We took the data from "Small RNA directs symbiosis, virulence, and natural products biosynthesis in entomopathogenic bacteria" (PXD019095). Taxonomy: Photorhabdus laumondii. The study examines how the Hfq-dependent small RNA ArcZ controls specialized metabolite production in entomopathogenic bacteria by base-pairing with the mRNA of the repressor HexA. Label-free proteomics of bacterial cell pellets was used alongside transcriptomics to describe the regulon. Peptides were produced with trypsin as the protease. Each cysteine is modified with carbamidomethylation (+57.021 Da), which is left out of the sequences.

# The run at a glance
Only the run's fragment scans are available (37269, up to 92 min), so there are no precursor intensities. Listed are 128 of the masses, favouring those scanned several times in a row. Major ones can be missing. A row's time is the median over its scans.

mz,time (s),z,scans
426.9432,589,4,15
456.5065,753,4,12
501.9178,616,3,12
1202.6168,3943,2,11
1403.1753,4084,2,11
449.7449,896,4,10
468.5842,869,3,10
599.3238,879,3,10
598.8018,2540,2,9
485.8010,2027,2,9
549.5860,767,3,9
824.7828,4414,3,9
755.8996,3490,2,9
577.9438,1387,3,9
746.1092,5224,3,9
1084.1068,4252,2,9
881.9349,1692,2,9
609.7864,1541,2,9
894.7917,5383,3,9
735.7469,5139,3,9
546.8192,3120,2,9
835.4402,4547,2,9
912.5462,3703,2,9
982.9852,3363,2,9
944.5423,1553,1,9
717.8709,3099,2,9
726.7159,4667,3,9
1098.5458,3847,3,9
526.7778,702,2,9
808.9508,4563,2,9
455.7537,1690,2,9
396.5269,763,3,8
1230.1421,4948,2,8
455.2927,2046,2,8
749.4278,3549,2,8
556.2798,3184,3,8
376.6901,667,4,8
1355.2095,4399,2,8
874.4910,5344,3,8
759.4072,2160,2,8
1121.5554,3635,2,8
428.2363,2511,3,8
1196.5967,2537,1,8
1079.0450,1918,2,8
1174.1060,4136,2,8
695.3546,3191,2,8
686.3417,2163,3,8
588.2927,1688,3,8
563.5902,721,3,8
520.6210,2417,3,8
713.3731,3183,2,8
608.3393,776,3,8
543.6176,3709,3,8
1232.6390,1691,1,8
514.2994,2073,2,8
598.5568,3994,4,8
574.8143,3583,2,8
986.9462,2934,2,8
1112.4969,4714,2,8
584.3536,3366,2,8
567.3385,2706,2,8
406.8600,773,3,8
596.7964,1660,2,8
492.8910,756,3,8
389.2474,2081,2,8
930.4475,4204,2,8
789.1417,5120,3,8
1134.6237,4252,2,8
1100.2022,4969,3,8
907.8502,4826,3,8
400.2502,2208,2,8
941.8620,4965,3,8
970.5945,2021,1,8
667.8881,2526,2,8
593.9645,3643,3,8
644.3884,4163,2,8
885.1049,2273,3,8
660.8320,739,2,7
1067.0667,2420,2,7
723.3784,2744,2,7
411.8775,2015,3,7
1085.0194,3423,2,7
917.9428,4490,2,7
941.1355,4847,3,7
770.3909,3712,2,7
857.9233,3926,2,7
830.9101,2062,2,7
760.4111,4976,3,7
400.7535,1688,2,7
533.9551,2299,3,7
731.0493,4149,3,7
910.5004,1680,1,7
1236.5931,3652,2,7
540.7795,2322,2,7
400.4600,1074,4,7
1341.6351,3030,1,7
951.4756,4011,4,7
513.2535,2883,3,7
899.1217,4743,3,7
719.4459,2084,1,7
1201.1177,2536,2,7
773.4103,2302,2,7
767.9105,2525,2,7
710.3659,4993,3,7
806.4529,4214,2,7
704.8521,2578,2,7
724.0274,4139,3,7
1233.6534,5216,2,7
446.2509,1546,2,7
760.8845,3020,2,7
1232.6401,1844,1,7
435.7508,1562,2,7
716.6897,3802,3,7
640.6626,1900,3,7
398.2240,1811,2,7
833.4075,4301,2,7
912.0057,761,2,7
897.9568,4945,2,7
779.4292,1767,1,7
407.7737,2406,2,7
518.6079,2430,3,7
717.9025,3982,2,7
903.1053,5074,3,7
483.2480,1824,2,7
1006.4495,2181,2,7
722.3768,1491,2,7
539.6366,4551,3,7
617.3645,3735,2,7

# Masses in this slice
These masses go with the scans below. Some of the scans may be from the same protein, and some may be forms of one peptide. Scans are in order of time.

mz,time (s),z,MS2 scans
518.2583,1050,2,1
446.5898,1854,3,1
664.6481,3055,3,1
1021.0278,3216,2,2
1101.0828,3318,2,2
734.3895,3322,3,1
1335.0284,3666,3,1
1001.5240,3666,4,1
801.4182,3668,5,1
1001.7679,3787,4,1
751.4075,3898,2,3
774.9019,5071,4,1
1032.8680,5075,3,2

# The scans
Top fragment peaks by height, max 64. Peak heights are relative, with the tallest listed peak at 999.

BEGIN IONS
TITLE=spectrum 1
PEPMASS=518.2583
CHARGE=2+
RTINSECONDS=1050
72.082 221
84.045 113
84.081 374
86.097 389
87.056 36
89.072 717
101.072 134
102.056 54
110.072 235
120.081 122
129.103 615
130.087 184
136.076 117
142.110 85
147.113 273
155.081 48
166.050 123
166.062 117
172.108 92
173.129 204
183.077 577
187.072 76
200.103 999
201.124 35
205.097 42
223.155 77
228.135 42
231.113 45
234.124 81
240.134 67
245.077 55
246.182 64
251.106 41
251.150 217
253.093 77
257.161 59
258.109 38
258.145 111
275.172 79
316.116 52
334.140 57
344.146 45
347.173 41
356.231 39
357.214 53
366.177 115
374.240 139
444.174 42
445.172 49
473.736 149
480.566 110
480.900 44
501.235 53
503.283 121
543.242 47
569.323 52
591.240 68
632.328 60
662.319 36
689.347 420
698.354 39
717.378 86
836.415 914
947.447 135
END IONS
Interpretation: AQFGEEQVK
Conf.: almost certain
Other possibilities: none found
What each peak is:
y_1 147.113
y_2 246.182
y_3 374.240
y_4 503.283
y_5 632.328
y_6 689.347
y_7 836.415
b_2 200.103
b_3 347.173
y_1-H2O 129.103
y_1-NH3 130.087
y_3-H2O 356.231
y_3-NH3 357.214
y_8-NH3 947.447
y_8-H2O^2 473.736
b_2-NH3 183.077
a_2 172.108
internal GE 187.072
internal FG 205.097
internal QV 228.135
internal EQ 258.109
internal GEE 316.116
internal FGE 334.140
internal GEEQ 444.174
immonium V 72.082
immonium E-H2O 84.045
immonium K-NH3 84.081
immonium Q 101.072
immonium E 102.056
immonium F 120.081

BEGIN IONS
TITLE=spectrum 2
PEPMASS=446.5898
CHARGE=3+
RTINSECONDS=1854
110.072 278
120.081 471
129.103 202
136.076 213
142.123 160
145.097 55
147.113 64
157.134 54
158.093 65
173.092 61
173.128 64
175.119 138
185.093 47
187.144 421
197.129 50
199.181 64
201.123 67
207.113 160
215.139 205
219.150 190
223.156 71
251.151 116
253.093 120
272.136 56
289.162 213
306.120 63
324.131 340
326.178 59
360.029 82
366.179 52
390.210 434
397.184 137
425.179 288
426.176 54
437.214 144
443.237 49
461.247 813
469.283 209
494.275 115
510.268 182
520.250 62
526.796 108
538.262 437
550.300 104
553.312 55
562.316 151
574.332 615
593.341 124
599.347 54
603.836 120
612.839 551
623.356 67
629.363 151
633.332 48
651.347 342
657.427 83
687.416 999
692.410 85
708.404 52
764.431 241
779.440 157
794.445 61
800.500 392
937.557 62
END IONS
Interpretation: ITADHILIATGGR
Conf.: almost certain
Other possibilities: none found
What each peak is:
y_1 175.119
y_3 289.162
y_4 390.210
y_5 461.247
y_6 574.332
y_7 687.416
y_8 800.500
y_9 937.557
y_9^2 469.283
y_10^2 526.796
y_11^2 562.316
y_12^2 612.839
b_2 215.139
b_5 538.262
b_6 651.347
b_6^2 326.178
b_7 764.431
y_1-NH3 158.093
y_3-NH3 272.136
y_5-H2O 443.237
y_11-H2O^2 553.312
y_12-H2O^2 603.836
b_2-H2O 197.129
b_5-H2O 520.250
b_6-H2O 633.332
a_2 187.144
a_5 510.268
a_6 623.356
internal TA-CO 145.097
internal TA 173.092
internal HI-CO 223.156
internal HI 251.151
internal DH 253.093
internal ADH 324.131
internal DHI 366.179
internal TADH 425.179
internal ADHI 437.214
immonium H 110.072
internal TADH iso1 426.176

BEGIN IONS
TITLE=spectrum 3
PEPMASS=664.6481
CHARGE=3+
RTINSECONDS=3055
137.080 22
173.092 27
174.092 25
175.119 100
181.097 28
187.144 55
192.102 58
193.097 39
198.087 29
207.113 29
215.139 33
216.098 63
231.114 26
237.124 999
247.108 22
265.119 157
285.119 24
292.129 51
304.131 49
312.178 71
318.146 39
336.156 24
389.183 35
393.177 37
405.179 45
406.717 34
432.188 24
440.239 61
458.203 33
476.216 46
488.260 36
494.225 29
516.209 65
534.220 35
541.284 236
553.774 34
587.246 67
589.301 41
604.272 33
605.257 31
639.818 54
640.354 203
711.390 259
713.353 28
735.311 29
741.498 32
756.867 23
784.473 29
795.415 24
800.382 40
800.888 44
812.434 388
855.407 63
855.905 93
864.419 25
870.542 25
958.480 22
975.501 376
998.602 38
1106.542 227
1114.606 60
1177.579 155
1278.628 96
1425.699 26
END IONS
Interpretation: TYQSSFTAMYTAVTQHR
Conf.: almost certain
Other possibilities: none found
What each peak is:
y_1 175.119
y_2 312.178
y_3 440.239
y_4 541.284
y_5 640.354
y_6 711.390
y_7 812.434
y_8 975.501
y_9 1106.542
y_9^2 553.774
y_10 1177.579
y_11 1278.628
y_11^2 639.818
y_12 1425.699
y_12^2 713.353
y_13^2 756.867
y_14^2 800.382
y_15^2 864.419
b_2 265.119
b_3 393.177
y_7-NH3 795.415
y_8-NH3 958.480
y_15-H2O^2 855.407
y_15-NH3^2 855.905
b_2-H2O 247.108
a_2 237.124
internal TA 173.092
internal QS-H2O 198.087
internal QS 216.098
internal YQ 292.129
internal TAM 304.131
internal SFT-H2O 318.146
internal SFT 336.156
y_14^2 iso1 800.888

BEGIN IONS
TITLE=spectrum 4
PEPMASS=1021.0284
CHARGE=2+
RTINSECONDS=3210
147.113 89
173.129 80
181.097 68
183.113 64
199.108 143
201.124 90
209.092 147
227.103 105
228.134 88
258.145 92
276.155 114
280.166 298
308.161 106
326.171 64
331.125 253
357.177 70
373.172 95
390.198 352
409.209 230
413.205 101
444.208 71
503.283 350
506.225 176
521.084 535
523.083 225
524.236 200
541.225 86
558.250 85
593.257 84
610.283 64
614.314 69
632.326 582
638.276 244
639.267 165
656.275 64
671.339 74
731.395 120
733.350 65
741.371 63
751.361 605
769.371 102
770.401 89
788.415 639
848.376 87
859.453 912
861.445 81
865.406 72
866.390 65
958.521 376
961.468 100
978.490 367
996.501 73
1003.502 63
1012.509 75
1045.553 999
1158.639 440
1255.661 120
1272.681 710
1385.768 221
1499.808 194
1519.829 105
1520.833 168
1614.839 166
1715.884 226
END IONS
Interpretation: EPVTDNLNLSVAGVELNEK
Conf.: almost certain
Other possibilities: none found
What each peak is:
y_1 147.113
y_2 276.155
y_3 390.198
y_4 503.283
y_5 632.326
y_6 731.395
y_7 788.415
y_8 859.453
y_9 958.521
y_10 1045.553
y_11 1158.639
y_12 1272.681
y_13 1385.768
y_14 1499.808
y_15 1614.839
y_16 1715.884
b_2 227.103
b_3 326.171
b_7 769.371
b_9 996.501
y_2-H2O 258.145
y_3-NH3 373.172
y_5-H2O 614.314
y_7-H2O 770.401
y_12-NH3 1255.661
b_2-H2O 209.092
b_3-H2O 308.161
b_4-H2O 409.209
b_5-H2O 524.236
b_6-H2O 638.276
b_6-NH3 639.267
b_7-H2O 751.361
b_8-H2O 865.406
b_8-NH3 866.390
b_9-H2O 978.490
a_2 199.108
a_7 741.371
precursor-NH3^2 1012.509
internal VT-CO 173.129
internal VT-H2O 183.113
internal VT 201.124
internal NL 228.134
internal TDN 331.125
internal ELN 357.177
internal PVTD 413.205
internal TDNL 444.208

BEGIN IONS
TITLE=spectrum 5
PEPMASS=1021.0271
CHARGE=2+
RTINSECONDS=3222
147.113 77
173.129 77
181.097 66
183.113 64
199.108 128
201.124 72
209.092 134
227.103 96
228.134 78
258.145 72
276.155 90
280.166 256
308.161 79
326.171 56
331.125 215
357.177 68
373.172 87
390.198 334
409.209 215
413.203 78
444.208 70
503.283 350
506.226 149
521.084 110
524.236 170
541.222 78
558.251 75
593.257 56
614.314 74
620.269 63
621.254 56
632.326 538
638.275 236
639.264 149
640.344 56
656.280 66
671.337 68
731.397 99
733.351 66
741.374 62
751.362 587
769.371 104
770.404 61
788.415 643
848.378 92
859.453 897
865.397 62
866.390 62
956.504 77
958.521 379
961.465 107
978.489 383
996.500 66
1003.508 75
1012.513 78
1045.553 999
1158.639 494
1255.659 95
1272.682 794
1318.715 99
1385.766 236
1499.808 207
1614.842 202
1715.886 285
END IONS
Same precursor as scan 4 and at about the same time. The peaks in common include scan 4's y_9, y_10, y_11, y_12, y_13, y_14, y_15 and y_16.
Interpretation: EPVTDNLNLSVAGVELNEK
Conf.: almost certain
Other possibilities: none found
What each peak is:
y_1 147.113
y_2 276.155
y_3 390.198
y_4 503.283
y_5 632.326
y_6 731.397
y_7 788.415
y_8 859.453
y_9 958.521
y_10 1045.553
y_11 1158.639
y_12 1272.682
y_13 1385.766
y_14 1499.808
y_15 1614.842
y_16 1715.886
y_18^2 956.504
b_2 227.103
b_3 326.171
b_7 769.371
b_9 996.500
y_2-H2O 258.145
y_3-NH3 373.172
y_5-H2O 614.314
y_7-H2O 770.404
y_12-NH3 1255.659
b_2-H2O 209.092
b_3-H2O 308.161
b_4-H2O 409.209
b_5-H2O 524.236
b_6-H2O 638.275
b_6-NH3 639.264
b_7-H2O 751.362
b_8-NH3 866.390
b_9-H2O 978.489
a_2 199.108
a_7 741.374
precursor-NH3^2 1012.513
internal VT-CO 173.129
internal VT-H2O 183.113
internal VT 201.124
internal NL 228.134
internal TDN 331.125
internal ELN 357.177
internal PVTD 413.203
internal TDNL 444.208

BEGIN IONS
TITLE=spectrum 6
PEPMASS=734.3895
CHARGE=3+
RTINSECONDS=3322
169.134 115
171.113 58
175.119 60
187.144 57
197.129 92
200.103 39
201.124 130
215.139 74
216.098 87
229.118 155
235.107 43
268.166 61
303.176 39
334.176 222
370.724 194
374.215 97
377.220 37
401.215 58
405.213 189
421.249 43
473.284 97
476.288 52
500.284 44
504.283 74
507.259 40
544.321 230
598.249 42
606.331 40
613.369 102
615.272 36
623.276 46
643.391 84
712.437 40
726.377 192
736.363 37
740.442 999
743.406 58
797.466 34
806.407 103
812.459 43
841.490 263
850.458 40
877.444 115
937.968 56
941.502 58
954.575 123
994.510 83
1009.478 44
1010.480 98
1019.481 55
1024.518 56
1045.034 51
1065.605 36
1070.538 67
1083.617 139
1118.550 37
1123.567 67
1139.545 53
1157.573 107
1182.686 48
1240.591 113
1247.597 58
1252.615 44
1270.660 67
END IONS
Interpretation: GIYAVGDNTGAVELTPVAVAAGR
Conf.: almost certain
Other possibilities: none found
What each peak is:
y_1 175.119
y_3 303.176
y_4 374.215
y_5 473.284
y_6 544.321
y_7 643.391
y_8 740.442
y_8^2 370.724
y_9 841.490
y_9^2 421.249
y_10 954.575
y_11 1083.617
y_12 1182.686
b_2 171.113
b_3 334.176
b_4 405.213
b_5 504.283
b_11 1019.481
b_12 1118.550
b_13 1247.597
y_11-H2O 1065.605
a_4 377.220
a_5 476.288
internal PV-CO 169.134
internal LT-CO 187.144
internal PV 197.129
internal VE-CO 201.124
internal LT 215.139
internal NT 216.098
internal VE 229.118
internal YA 235.107
internal PVA 268.166
Another precursor seems to contribute: QALSEEFYLELK (2+), giving b_2 200.103, y_6 812.459, y_7 941.502, y_8 1070.538, y_9 1157.573, y_10 1270.660

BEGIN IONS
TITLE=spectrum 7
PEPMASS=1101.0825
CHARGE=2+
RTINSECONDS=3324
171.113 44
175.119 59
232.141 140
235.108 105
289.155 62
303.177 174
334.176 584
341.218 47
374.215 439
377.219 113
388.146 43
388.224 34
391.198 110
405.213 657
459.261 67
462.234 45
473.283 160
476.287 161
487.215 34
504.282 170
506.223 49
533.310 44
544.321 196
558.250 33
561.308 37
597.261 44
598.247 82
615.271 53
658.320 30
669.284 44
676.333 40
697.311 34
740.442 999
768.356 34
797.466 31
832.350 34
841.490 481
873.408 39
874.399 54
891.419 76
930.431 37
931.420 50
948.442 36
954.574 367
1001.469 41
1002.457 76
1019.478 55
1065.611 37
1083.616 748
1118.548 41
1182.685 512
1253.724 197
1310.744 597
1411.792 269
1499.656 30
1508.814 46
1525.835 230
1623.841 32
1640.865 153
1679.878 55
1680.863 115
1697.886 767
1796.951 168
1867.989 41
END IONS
The same neutral mass as scan 6, in a different charge state and at about the same time. Recurring here: that scan's y_4, y_5, y_6, y_8, y_9, y_10, y_11 and y_12.
Interpretation: GIYAVGDNTGAVELTPVAVAAGR
Conf.: almost certain
Other possibilities: none found
What each peak is:
y_1 175.119
y_2 232.141
y_3 303.177
y_4 374.215
y_5 473.283
y_6 544.321
y_8 740.442
y_9 841.490
y_10 954.574
y_11 1083.616
y_12 1182.685
y_13 1253.724
y_14 1310.744
y_15 1411.792
y_16 1525.835
y_17 1640.865
y_18 1697.886
y_19 1796.951
y_20 1867.989
b_2 171.113
b_3 334.176
b_4 405.213
b_5 504.282
b_6 561.308
b_7 676.333
b_9 891.419
b_10 948.442
b_11 1019.478
b_12 1118.548
y_11-H2O 1065.611
y_11-H2O^2 533.310
y_16-NH3 1508.814
y_17-NH3 1623.841
y_18-H2O 1679.878
y_18-NH3 1680.863
b_7-H2O 658.320
b_9-H2O 873.408
b_9-NH3 874.399
b_10-H2O 930.431
b_10-NH3 931.420
b_11-H2O 1001.469
b_11-NH3 1002.457
a_4 377.219
a_5 476.287
internal YA 235.108
internal VAVA 341.218
internal GDNT 388.146
internal YAVG 391.198

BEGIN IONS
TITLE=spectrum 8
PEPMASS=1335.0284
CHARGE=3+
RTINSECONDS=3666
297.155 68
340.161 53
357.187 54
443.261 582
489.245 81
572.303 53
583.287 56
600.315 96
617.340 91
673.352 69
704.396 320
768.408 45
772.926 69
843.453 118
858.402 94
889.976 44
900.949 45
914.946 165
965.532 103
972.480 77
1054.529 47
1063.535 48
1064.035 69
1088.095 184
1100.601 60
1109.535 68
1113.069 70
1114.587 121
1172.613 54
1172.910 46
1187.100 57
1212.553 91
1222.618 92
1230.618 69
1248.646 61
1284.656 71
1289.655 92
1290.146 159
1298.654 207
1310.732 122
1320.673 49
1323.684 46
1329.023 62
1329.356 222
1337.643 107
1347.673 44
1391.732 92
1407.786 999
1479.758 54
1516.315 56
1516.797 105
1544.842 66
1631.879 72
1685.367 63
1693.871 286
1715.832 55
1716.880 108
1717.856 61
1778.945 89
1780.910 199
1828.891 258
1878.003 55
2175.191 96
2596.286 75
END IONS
Interpretation: LFNNKPEEHLDYTNIPTVVFSHPPIGTVGLTEPQAK
Conf.: almost certain
Other possibilities: none found
What each peak is:
y_4 443.261
y_5 572.303
y_6 673.352
y_11 1100.601
y_13 1310.732
y_14 1407.786
y_14^2 704.396
y_15 1544.842
y_15^2 772.926
y_16 1631.879
y_17 1778.945
y_17^2 889.976
y_18 1878.003
y_21 2175.191
y_21^2 1088.095
y_28^2 1516.315
y_31^2 1693.871
b_4 489.245
b_5 617.340
b_8 972.480
b_9 1109.535
b_10 1222.618
b_11 1337.643
b_14^2 858.402
b_15 1828.891
b_15^2 914.946
b_18^2 1063.535
b_19^2 1113.069
b_22 2596.286
b_22^2 1298.654
b_32^2 1780.910
y_31-NH3^2 1685.367
b_3-H2O 357.187
b_5-NH3 600.315
b_18-H2O^2 1054.529
b_22-H2O^2 1289.655
b_22-NH3^2 1290.146
precursor-H2O^3 1329.023
precursor-NH3^3 1329.356
internal PQA 297.155
b_18^2 iso1 1064.035
y_28^2 iso1 1516.797

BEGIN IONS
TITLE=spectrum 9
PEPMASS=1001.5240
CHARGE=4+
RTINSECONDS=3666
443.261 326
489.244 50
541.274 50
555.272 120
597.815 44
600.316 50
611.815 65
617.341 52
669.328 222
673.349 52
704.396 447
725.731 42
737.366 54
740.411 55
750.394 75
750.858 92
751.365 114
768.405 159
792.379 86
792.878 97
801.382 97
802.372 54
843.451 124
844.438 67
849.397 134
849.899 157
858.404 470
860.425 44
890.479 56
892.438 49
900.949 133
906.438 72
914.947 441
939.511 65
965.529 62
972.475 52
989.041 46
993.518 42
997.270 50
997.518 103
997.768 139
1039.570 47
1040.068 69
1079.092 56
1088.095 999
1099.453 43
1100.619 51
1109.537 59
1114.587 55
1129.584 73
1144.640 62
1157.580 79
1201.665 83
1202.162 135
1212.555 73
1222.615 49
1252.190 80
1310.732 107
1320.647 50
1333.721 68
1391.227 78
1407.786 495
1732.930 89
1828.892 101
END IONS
The same neutral mass as scan 8, in a different charge state and at about the same time. Recurring here: scan 8's b_15, b_15^2, y_4, y_6, y_13, y_14, y_14^2 and y_21^2.
Interpretation: LFNNKPEEHLDYTNIPTVVFSHPPIGTVGLTEPQAK
Conf.: almost certain
Other possibilities: none found
What each peak is:
y_4 443.261
y_6 673.349
y_13 1310.732
y_14 1407.786
y_14^2 704.396
y_18^2 939.511
y_19^2 989.041
y_20^2 1039.570
y_21^2 1088.095
y_21^3 725.731
y_22^2 1144.640
y_23^2 1201.665
y_24^2 1252.190
y_25^2 1333.721
y_26^2 1391.227
y_31^3 1129.584
b_4 489.244
b_5 617.341
b_8 972.475
b_9 1109.537
b_9^2 555.272
b_10 1222.615
b_10^2 611.815
b_11^2 669.328
b_12^2 750.858
b_13^2 801.382
b_14^2 858.404
b_15 1828.892
b_15^2 914.947
y_21-H2O^2 1079.092
b_5-NH3 600.316
b_13-H2O^2 792.379
b_13-NH3^2 792.878
b_14-H2O^2 849.397
b_14-NH3^2 849.899
b_15-NH3^2 906.438
precursor-NH3^4 997.270
b_12^2 iso1 751.365
precursor-NH3^4 iso1 997.518
precursor-NH3^4 iso2 997.768
y_20^2 iso1 1040.068
y_23^2 iso1 1202.162

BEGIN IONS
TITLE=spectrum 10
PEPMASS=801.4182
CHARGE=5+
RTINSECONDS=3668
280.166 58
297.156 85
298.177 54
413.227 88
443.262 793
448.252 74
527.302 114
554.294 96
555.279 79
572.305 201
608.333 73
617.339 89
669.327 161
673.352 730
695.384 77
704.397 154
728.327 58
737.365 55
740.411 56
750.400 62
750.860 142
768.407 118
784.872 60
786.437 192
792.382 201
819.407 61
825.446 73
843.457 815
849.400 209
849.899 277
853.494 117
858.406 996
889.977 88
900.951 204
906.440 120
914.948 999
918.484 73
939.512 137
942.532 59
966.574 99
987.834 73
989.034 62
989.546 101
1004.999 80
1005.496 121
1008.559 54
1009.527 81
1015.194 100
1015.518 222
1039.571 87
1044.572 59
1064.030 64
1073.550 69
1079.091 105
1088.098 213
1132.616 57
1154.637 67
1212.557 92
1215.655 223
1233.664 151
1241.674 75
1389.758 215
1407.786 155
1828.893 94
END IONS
The same neutral mass as scan 8, at another charge and at about the same time. The peaks in common include scan 8's b_15^2, y_4, y_5, y_6, y_14, y_14^2, y_17^2 and y_21^2.
Interpretation: LFNNKPEEHLDYTNIPTVVFSHPPIGTVGLTEPQAK
Conf.: highly likely
Other possibilities: none found
What each peak is:
y_4 443.262
y_5 572.305
y_6 673.352
y_7 786.437
y_9 942.532
y_14 1407.786
y_14^2 704.397
y_17^2 889.977
y_18^2 939.512
y_20^2 1039.571
y_21^2 1088.098
b_5 617.339
b_9^2 555.279
b_11^2 669.327
b_12^2 750.860
b_14^2 858.406
b_15 1828.893
b_15^2 914.948
y_5-H2O 554.294
y_21-H2O^2 1079.091
b_13-H2O^2 792.382
b_14-H2O^2 849.400
b_14-NH3^2 849.899
b_15-NH3^2 906.440
b_17-H2O^2 1004.999
internal PTV-H2O 280.166
internal PQA 297.156
internal PTV 298.177
b_17-H2O^2 iso1 1005.496
Another precursor seems to contribute: GMTASGMIVINPPWK (2+), giving y_4 527.302, y_7 853.494, y_8 966.574, y_10 1154.637, y_11 1241.674

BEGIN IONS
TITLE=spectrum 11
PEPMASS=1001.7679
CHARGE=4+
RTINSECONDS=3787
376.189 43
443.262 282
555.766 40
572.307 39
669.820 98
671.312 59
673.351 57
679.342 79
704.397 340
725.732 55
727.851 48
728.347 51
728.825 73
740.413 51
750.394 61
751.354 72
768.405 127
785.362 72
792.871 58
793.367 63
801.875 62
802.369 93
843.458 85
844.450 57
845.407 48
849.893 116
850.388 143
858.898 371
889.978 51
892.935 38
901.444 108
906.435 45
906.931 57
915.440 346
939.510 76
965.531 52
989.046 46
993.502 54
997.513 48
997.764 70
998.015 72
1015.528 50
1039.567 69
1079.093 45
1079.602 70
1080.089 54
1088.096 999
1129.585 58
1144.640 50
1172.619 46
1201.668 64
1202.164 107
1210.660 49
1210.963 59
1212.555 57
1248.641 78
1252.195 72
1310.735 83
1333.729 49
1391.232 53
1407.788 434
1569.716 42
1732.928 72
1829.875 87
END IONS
Compared with scan 9, this peptide measures about 0.98 Da heavier. Recurring here: scan 9's y_21^2, y_21^3, y_22^2, y_23^2, y_24^2, y_25^2, y_26^2 and y_31^3. Moved by the same mass, divided by the ion's charge: scan 9's b_9^2 to 555.766, b_11^2 to 669.820, b_12^2 to 751.354, b_13^2 to 801.875, b_14^2 to 858.898.
Interpretation: LFN[Deamidated]NKPEEHLDYTNIPTVVFSHPPIGTVGLTEPQAK
Conf.: about even
Other possibilities: LFNN[Deamidated]KPEEHLDYTNIPTVVFSHPPIGTVGLTEPQAK - less likely
What each peak is (best match):
y_4 443.262
y_5 572.307
y_6 673.351
y_8 843.458
y_13 1310.735
y_14 1407.788
y_14^2 704.397
y_17^2 889.978
y_18^2 939.510
y_19^2 989.046
y_20^2 1039.567
y_21^2 1088.096
y_21^3 725.732
y_22^2 1144.640
y_23^2 1201.668
y_24^2 1252.195
y_25^2 1333.729
y_26^2 1391.232
y_31^3 1129.585
y_34^3 1248.641
b_3 376.189
b_9^2 555.766
b_11^2 669.820
b_12^2 751.354
b_13^2 801.875
b_14^2 858.898
b_15 1829.875
b_15^2 915.440
y_21-H2O^2 1079.093
b_13-H2O^2 792.871
b_13-NH3^2 793.367
b_14-H2O^2 849.893
b_14-NH3^2 850.388
b_15-H2O^2 906.435
b_15-NH3^2 906.931
precursor-NH3^4 997.513
b_13^2 iso1 802.369
y_8 iso1 844.450
precursor-NH3^4 iso1 997.764
precursor-NH3^4 iso2 998.015
y_21-H2O^2 iso1 1079.602
y_21-H2O^2 iso2 1080.089
y_23^2 iso1 1202.164

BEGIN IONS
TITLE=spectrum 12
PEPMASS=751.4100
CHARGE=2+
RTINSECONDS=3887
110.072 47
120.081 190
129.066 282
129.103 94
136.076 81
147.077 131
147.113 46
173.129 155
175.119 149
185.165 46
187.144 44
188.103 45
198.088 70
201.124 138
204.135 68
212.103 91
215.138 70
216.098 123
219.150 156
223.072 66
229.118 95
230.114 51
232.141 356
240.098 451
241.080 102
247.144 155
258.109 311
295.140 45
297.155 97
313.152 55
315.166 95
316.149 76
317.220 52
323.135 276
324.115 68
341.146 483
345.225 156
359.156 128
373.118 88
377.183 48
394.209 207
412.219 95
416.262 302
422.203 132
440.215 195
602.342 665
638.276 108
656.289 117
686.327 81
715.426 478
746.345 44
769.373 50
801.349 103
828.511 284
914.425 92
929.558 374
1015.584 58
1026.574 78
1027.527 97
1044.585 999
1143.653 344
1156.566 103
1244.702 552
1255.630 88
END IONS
Interpretation: EQTVDTLIWAIGR
Conf.: highly likely
Other possibilities: none found
What each peak is:
y_1 175.119
y_2 232.141
y_3 345.225
y_4 416.262
y_5 602.342
y_6 715.426
y_7 828.511
y_8 929.558
y_9 1044.585
y_10 1143.653
y_11 1244.702
b_2 258.109
b_3 359.156
y_9-H2O 1026.574
b_2-H2O 240.098
b_2-NH3 241.080
b_3-H2O 341.146
b_4-H2O 440.215
b_6-H2O 656.289
b_7-H2O 769.373
a_2 230.114
internal TV-CO 173.129
internal TL-CO 187.144
internal TV 201.124
internal TL 215.138
internal TVD 316.149

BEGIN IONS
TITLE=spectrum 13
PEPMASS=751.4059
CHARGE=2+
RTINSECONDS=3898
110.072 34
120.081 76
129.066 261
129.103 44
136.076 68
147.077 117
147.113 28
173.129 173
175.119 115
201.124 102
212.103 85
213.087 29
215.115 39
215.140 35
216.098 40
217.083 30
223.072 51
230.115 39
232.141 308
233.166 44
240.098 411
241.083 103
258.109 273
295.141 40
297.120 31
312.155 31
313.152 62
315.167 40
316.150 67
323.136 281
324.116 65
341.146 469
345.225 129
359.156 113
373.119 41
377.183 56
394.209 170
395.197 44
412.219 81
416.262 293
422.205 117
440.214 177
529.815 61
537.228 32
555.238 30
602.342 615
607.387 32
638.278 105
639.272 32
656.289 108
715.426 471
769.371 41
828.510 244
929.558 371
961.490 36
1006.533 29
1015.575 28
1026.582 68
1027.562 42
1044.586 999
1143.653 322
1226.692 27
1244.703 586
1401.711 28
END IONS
Same precursor as scan 12 and at about the same time. Shared peaks include scan 12's y_4, y_5, y_6, y_7, y_8, y_9, y_10 and y_11.
Interpretation: EQTVDTLIWAIGR
Conf.: almost certain
Other possibilities: none found
What each peak is:
y_1 175.119
y_2 232.141
y_3 345.225
y_4 416.262
y_5 602.342
y_6 715.426
y_7 828.510
y_8 929.558
y_9 1044.586
y_10 1143.653
y_11 1244.703
b_2 258.109
b_3 359.156
y_2-NH3 215.115
y_9-H2O 1026.582
y_9-NH3 1027.562
y_11-H2O 1226.692
b_2-H2O 240.098
b_2-NH3 241.083
b_3-H2O 341.146
b_4-H2O 440.214
b_5-H2O 555.238
b_6-H2O 656.289
b_7-H2O 769.371
a_2 230.115
internal TV-CO 173.129
internal TV 201.124
internal TL 215.140
internal DT 217.083
internal TVD 316.150

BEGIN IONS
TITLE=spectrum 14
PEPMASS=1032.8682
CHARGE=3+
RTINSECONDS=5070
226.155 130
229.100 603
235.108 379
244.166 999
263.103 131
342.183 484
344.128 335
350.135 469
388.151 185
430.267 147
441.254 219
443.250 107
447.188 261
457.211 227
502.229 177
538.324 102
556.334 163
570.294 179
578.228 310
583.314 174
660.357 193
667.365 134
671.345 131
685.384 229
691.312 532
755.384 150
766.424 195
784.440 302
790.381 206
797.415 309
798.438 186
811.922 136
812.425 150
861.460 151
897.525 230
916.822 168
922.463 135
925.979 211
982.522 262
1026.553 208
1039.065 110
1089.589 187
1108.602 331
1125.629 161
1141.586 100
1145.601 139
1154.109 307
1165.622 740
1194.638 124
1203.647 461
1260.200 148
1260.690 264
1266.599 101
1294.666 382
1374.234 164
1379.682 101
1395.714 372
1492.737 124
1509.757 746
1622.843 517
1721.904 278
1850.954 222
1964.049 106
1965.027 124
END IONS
Interpretation: SFDPMIVETLLEVINTEGPTLHTESVPK
Conf.: almost certain
Other possibilities: none found
What each peak is:
y_2 244.166
y_4 430.267
y_6 660.357
y_7 797.415
y_10 1108.602
y_11 1165.622
y_11^2 583.314
y_12 1294.666
y_13 1395.714
y_14 1509.757
y_14^2 755.384
y_15 1622.843
y_15^2 811.922
y_16 1721.904
y_16^2 861.460
y_17 1850.954
y_17^2 925.979
y_18 1964.049
y_18^2 982.522
y_19^2 1039.065
y_20^2 1089.589
y_21^2 1154.109
y_22^2 1203.647
y_25^2 1374.234
b_2 235.108
b_3 350.135
b_4 447.188
b_5 578.228
b_6 691.312
b_7 790.381
y_2-H2O 226.155
y_14-NH3 1492.737
y_21-NH3^2 1145.601
y_22-H2O^2 1194.638
internal PM 229.100
internal FD 263.103
internal PMI 342.183
internal DPM 344.128
internal PMIV 441.254
internal IVET 443.250
internal DPMI 457.211
internal PMIVE 570.294
internal PMIVET 671.345
y_15^2 iso1 812.425
y_18 iso1 1965.027

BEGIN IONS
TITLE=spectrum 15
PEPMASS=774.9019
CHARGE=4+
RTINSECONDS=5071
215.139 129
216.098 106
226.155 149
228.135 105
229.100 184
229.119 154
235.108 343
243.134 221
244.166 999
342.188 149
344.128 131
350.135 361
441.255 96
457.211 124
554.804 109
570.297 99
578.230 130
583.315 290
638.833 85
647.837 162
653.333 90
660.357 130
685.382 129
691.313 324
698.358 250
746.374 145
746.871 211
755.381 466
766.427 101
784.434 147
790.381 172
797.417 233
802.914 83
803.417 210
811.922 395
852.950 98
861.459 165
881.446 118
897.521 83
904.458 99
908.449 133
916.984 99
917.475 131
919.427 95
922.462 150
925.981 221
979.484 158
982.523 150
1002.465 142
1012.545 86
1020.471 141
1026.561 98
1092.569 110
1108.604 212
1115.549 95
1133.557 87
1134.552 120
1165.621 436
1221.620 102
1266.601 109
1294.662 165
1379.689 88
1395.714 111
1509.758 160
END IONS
Same neutral mass as scan 14, at another charge and at about the same time. The peaks in common include that scan's y_12, y_13, y_14, y_14^2, y_15^2, y_16^2, y_17^2 and y_18^2.
Interpretation: SFDPMIVETLLEVINTEGPTLHTESVPK
Conf.: almost certain
Other possibilities: none found
What each peak is:
y_2 244.166
y_6 660.357
y_7 797.417
y_10 1108.604
y_10^2 554.804
y_11 1165.621
y_11^2 583.315
y_12 1294.662
y_12^2 647.837
y_13 1395.714
y_13^2 698.358
y_14 1509.758
y_14^2 755.381
y_15^2 811.922
y_16^2 861.459
y_17^2 925.981
y_18^2 982.523
b_2 235.108
b_3 350.135
b_5 578.230
b_6 691.313
b_7 790.381
b_8 919.427
b_9 1020.471
b_10 1133.557
y_2-H2O 226.155
y_12-H2O^2 638.833
y_14-H2O^2 746.374
y_14-NH3^2 746.871
y_15-H2O^2 802.914
y_15-NH3^2 803.417
y_16-NH3^2 852.950
y_17-NH3^2 917.475
b_9-H2O 1002.465
b_10-H2O 1115.549
internal TL 215.139
internal NT 216.098
internal IN 228.135
internal PM 229.100
internal VE 229.119
internal LE 243.134
internal PMI 342.188
internal DPM 344.128
internal PMIV 441.255
internal DPMI 457.211
internal PMIVE 570.297
b_10 iso1 1134.552

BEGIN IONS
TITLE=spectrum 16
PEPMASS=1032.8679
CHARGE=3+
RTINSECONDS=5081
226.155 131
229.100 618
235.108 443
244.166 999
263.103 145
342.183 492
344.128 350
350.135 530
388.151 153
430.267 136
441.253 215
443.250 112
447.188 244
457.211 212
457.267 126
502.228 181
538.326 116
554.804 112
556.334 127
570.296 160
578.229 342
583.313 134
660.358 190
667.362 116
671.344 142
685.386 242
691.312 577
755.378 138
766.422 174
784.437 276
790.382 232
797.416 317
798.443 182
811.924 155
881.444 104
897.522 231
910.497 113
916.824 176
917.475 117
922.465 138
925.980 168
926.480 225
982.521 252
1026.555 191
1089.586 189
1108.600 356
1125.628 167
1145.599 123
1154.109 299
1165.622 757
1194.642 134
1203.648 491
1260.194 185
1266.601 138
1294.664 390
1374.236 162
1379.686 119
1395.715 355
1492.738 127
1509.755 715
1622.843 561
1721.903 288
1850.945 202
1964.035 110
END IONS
Same precursor as scan 14 and at about the same time. Recurring here: that scan's y_17, y_17^2, y_18, y_18^2, y_20^2, y_21^2, y_22^2 and y_25^2.
Interpretation: SFDPMIVETLLEVINTEGPTLHTESVPK
Conf.: almost certain
Other possibilities: none found
What each peak is:
y_2 244.166
y_4 430.267
y_6 660.358
y_7 797.416
y_8 910.497
y_10 1108.600
y_10^2 554.804
y_11 1165.622
y_11^2 583.313
y_12 1294.664
y_13 1395.715
y_14 1509.755
y_14^2 755.378
y_15 1622.843
y_15^2 811.924
y_16 1721.903
y_17 1850.945
y_17^2 925.980
y_18 1964.035
y_18^2 982.521
y_20^2 1089.586
y_21^2 1154.109
y_22^2 1203.648
y_23^2 1260.194
y_25^2 1374.236
b_2 235.108
b_3 350.135
b_4 447.188
b_5 578.229
b_6 691.312
b_7 790.382
y_2-H2O 226.155
y_14-NH3 1492.738
y_21-NH3^2 1145.599
y_22-H2O^2 1194.642
internal PM 229.100
internal FD 263.103
internal PMI 342.183
internal DPM 344.128
internal PMIV 441.253
internal IVET 443.250
internal DPMI 457.211
internal ETLL 457.267
internal PMIVE 570.296
internal PMIVET 671.344
y_17^2 iso1 926.480

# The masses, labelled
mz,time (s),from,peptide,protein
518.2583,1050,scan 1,AQFGEEQVK,gorA
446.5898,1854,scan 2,ITADHILIATGGR,gorA
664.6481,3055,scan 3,TYQSSFTAMYTAVTQHR,gorA
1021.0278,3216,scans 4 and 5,EPVTDNLNLSVAGVELNEK,gorA
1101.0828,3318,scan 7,GIYAVGDNTGAVELTPVAVAAGR,gorA
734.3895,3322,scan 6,GIYAVGDNTGAVELTPVAVAAGR,gorA
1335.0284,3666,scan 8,LFNNKPEEHLDYTNIPTVVFSHPPIGTVGLTEPQAK,gorA
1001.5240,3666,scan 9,LFNNKPEEHLDYTNIPTVVFSHPPIGTVGLTEPQAK,gorA
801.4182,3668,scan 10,LFNNKPEEHLDYTNIPTVVFSHPPIGTVGLTEPQAK,gorA
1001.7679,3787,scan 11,LFN[Deamidated]NKPEEHLDYTNIPTVVFSHPPIGTVGLTEPQAK (uncertain),"gorA, if the peptide is right"
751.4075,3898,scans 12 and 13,EQTVDTLIWAIGR,gorA
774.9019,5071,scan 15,SFDPMIVETLLEVINTEGPTLHTESVPK,gorA
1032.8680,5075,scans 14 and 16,SFDPMIVETLLEVINTEGPTLHTESVPK,gorA

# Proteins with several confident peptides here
- Scans 1, 2, 3, 4, 5, 6, 7, 8, 9, 10, 12, 13, 14, 15 and 16: 8 peptides of Glutathione reductase (gorA, A0A6L9JL96). These scans cover residues 130-142, 205-232, 251-282, 297-319 and 325-386 of its 451 residues. Scan 11 may belong here too.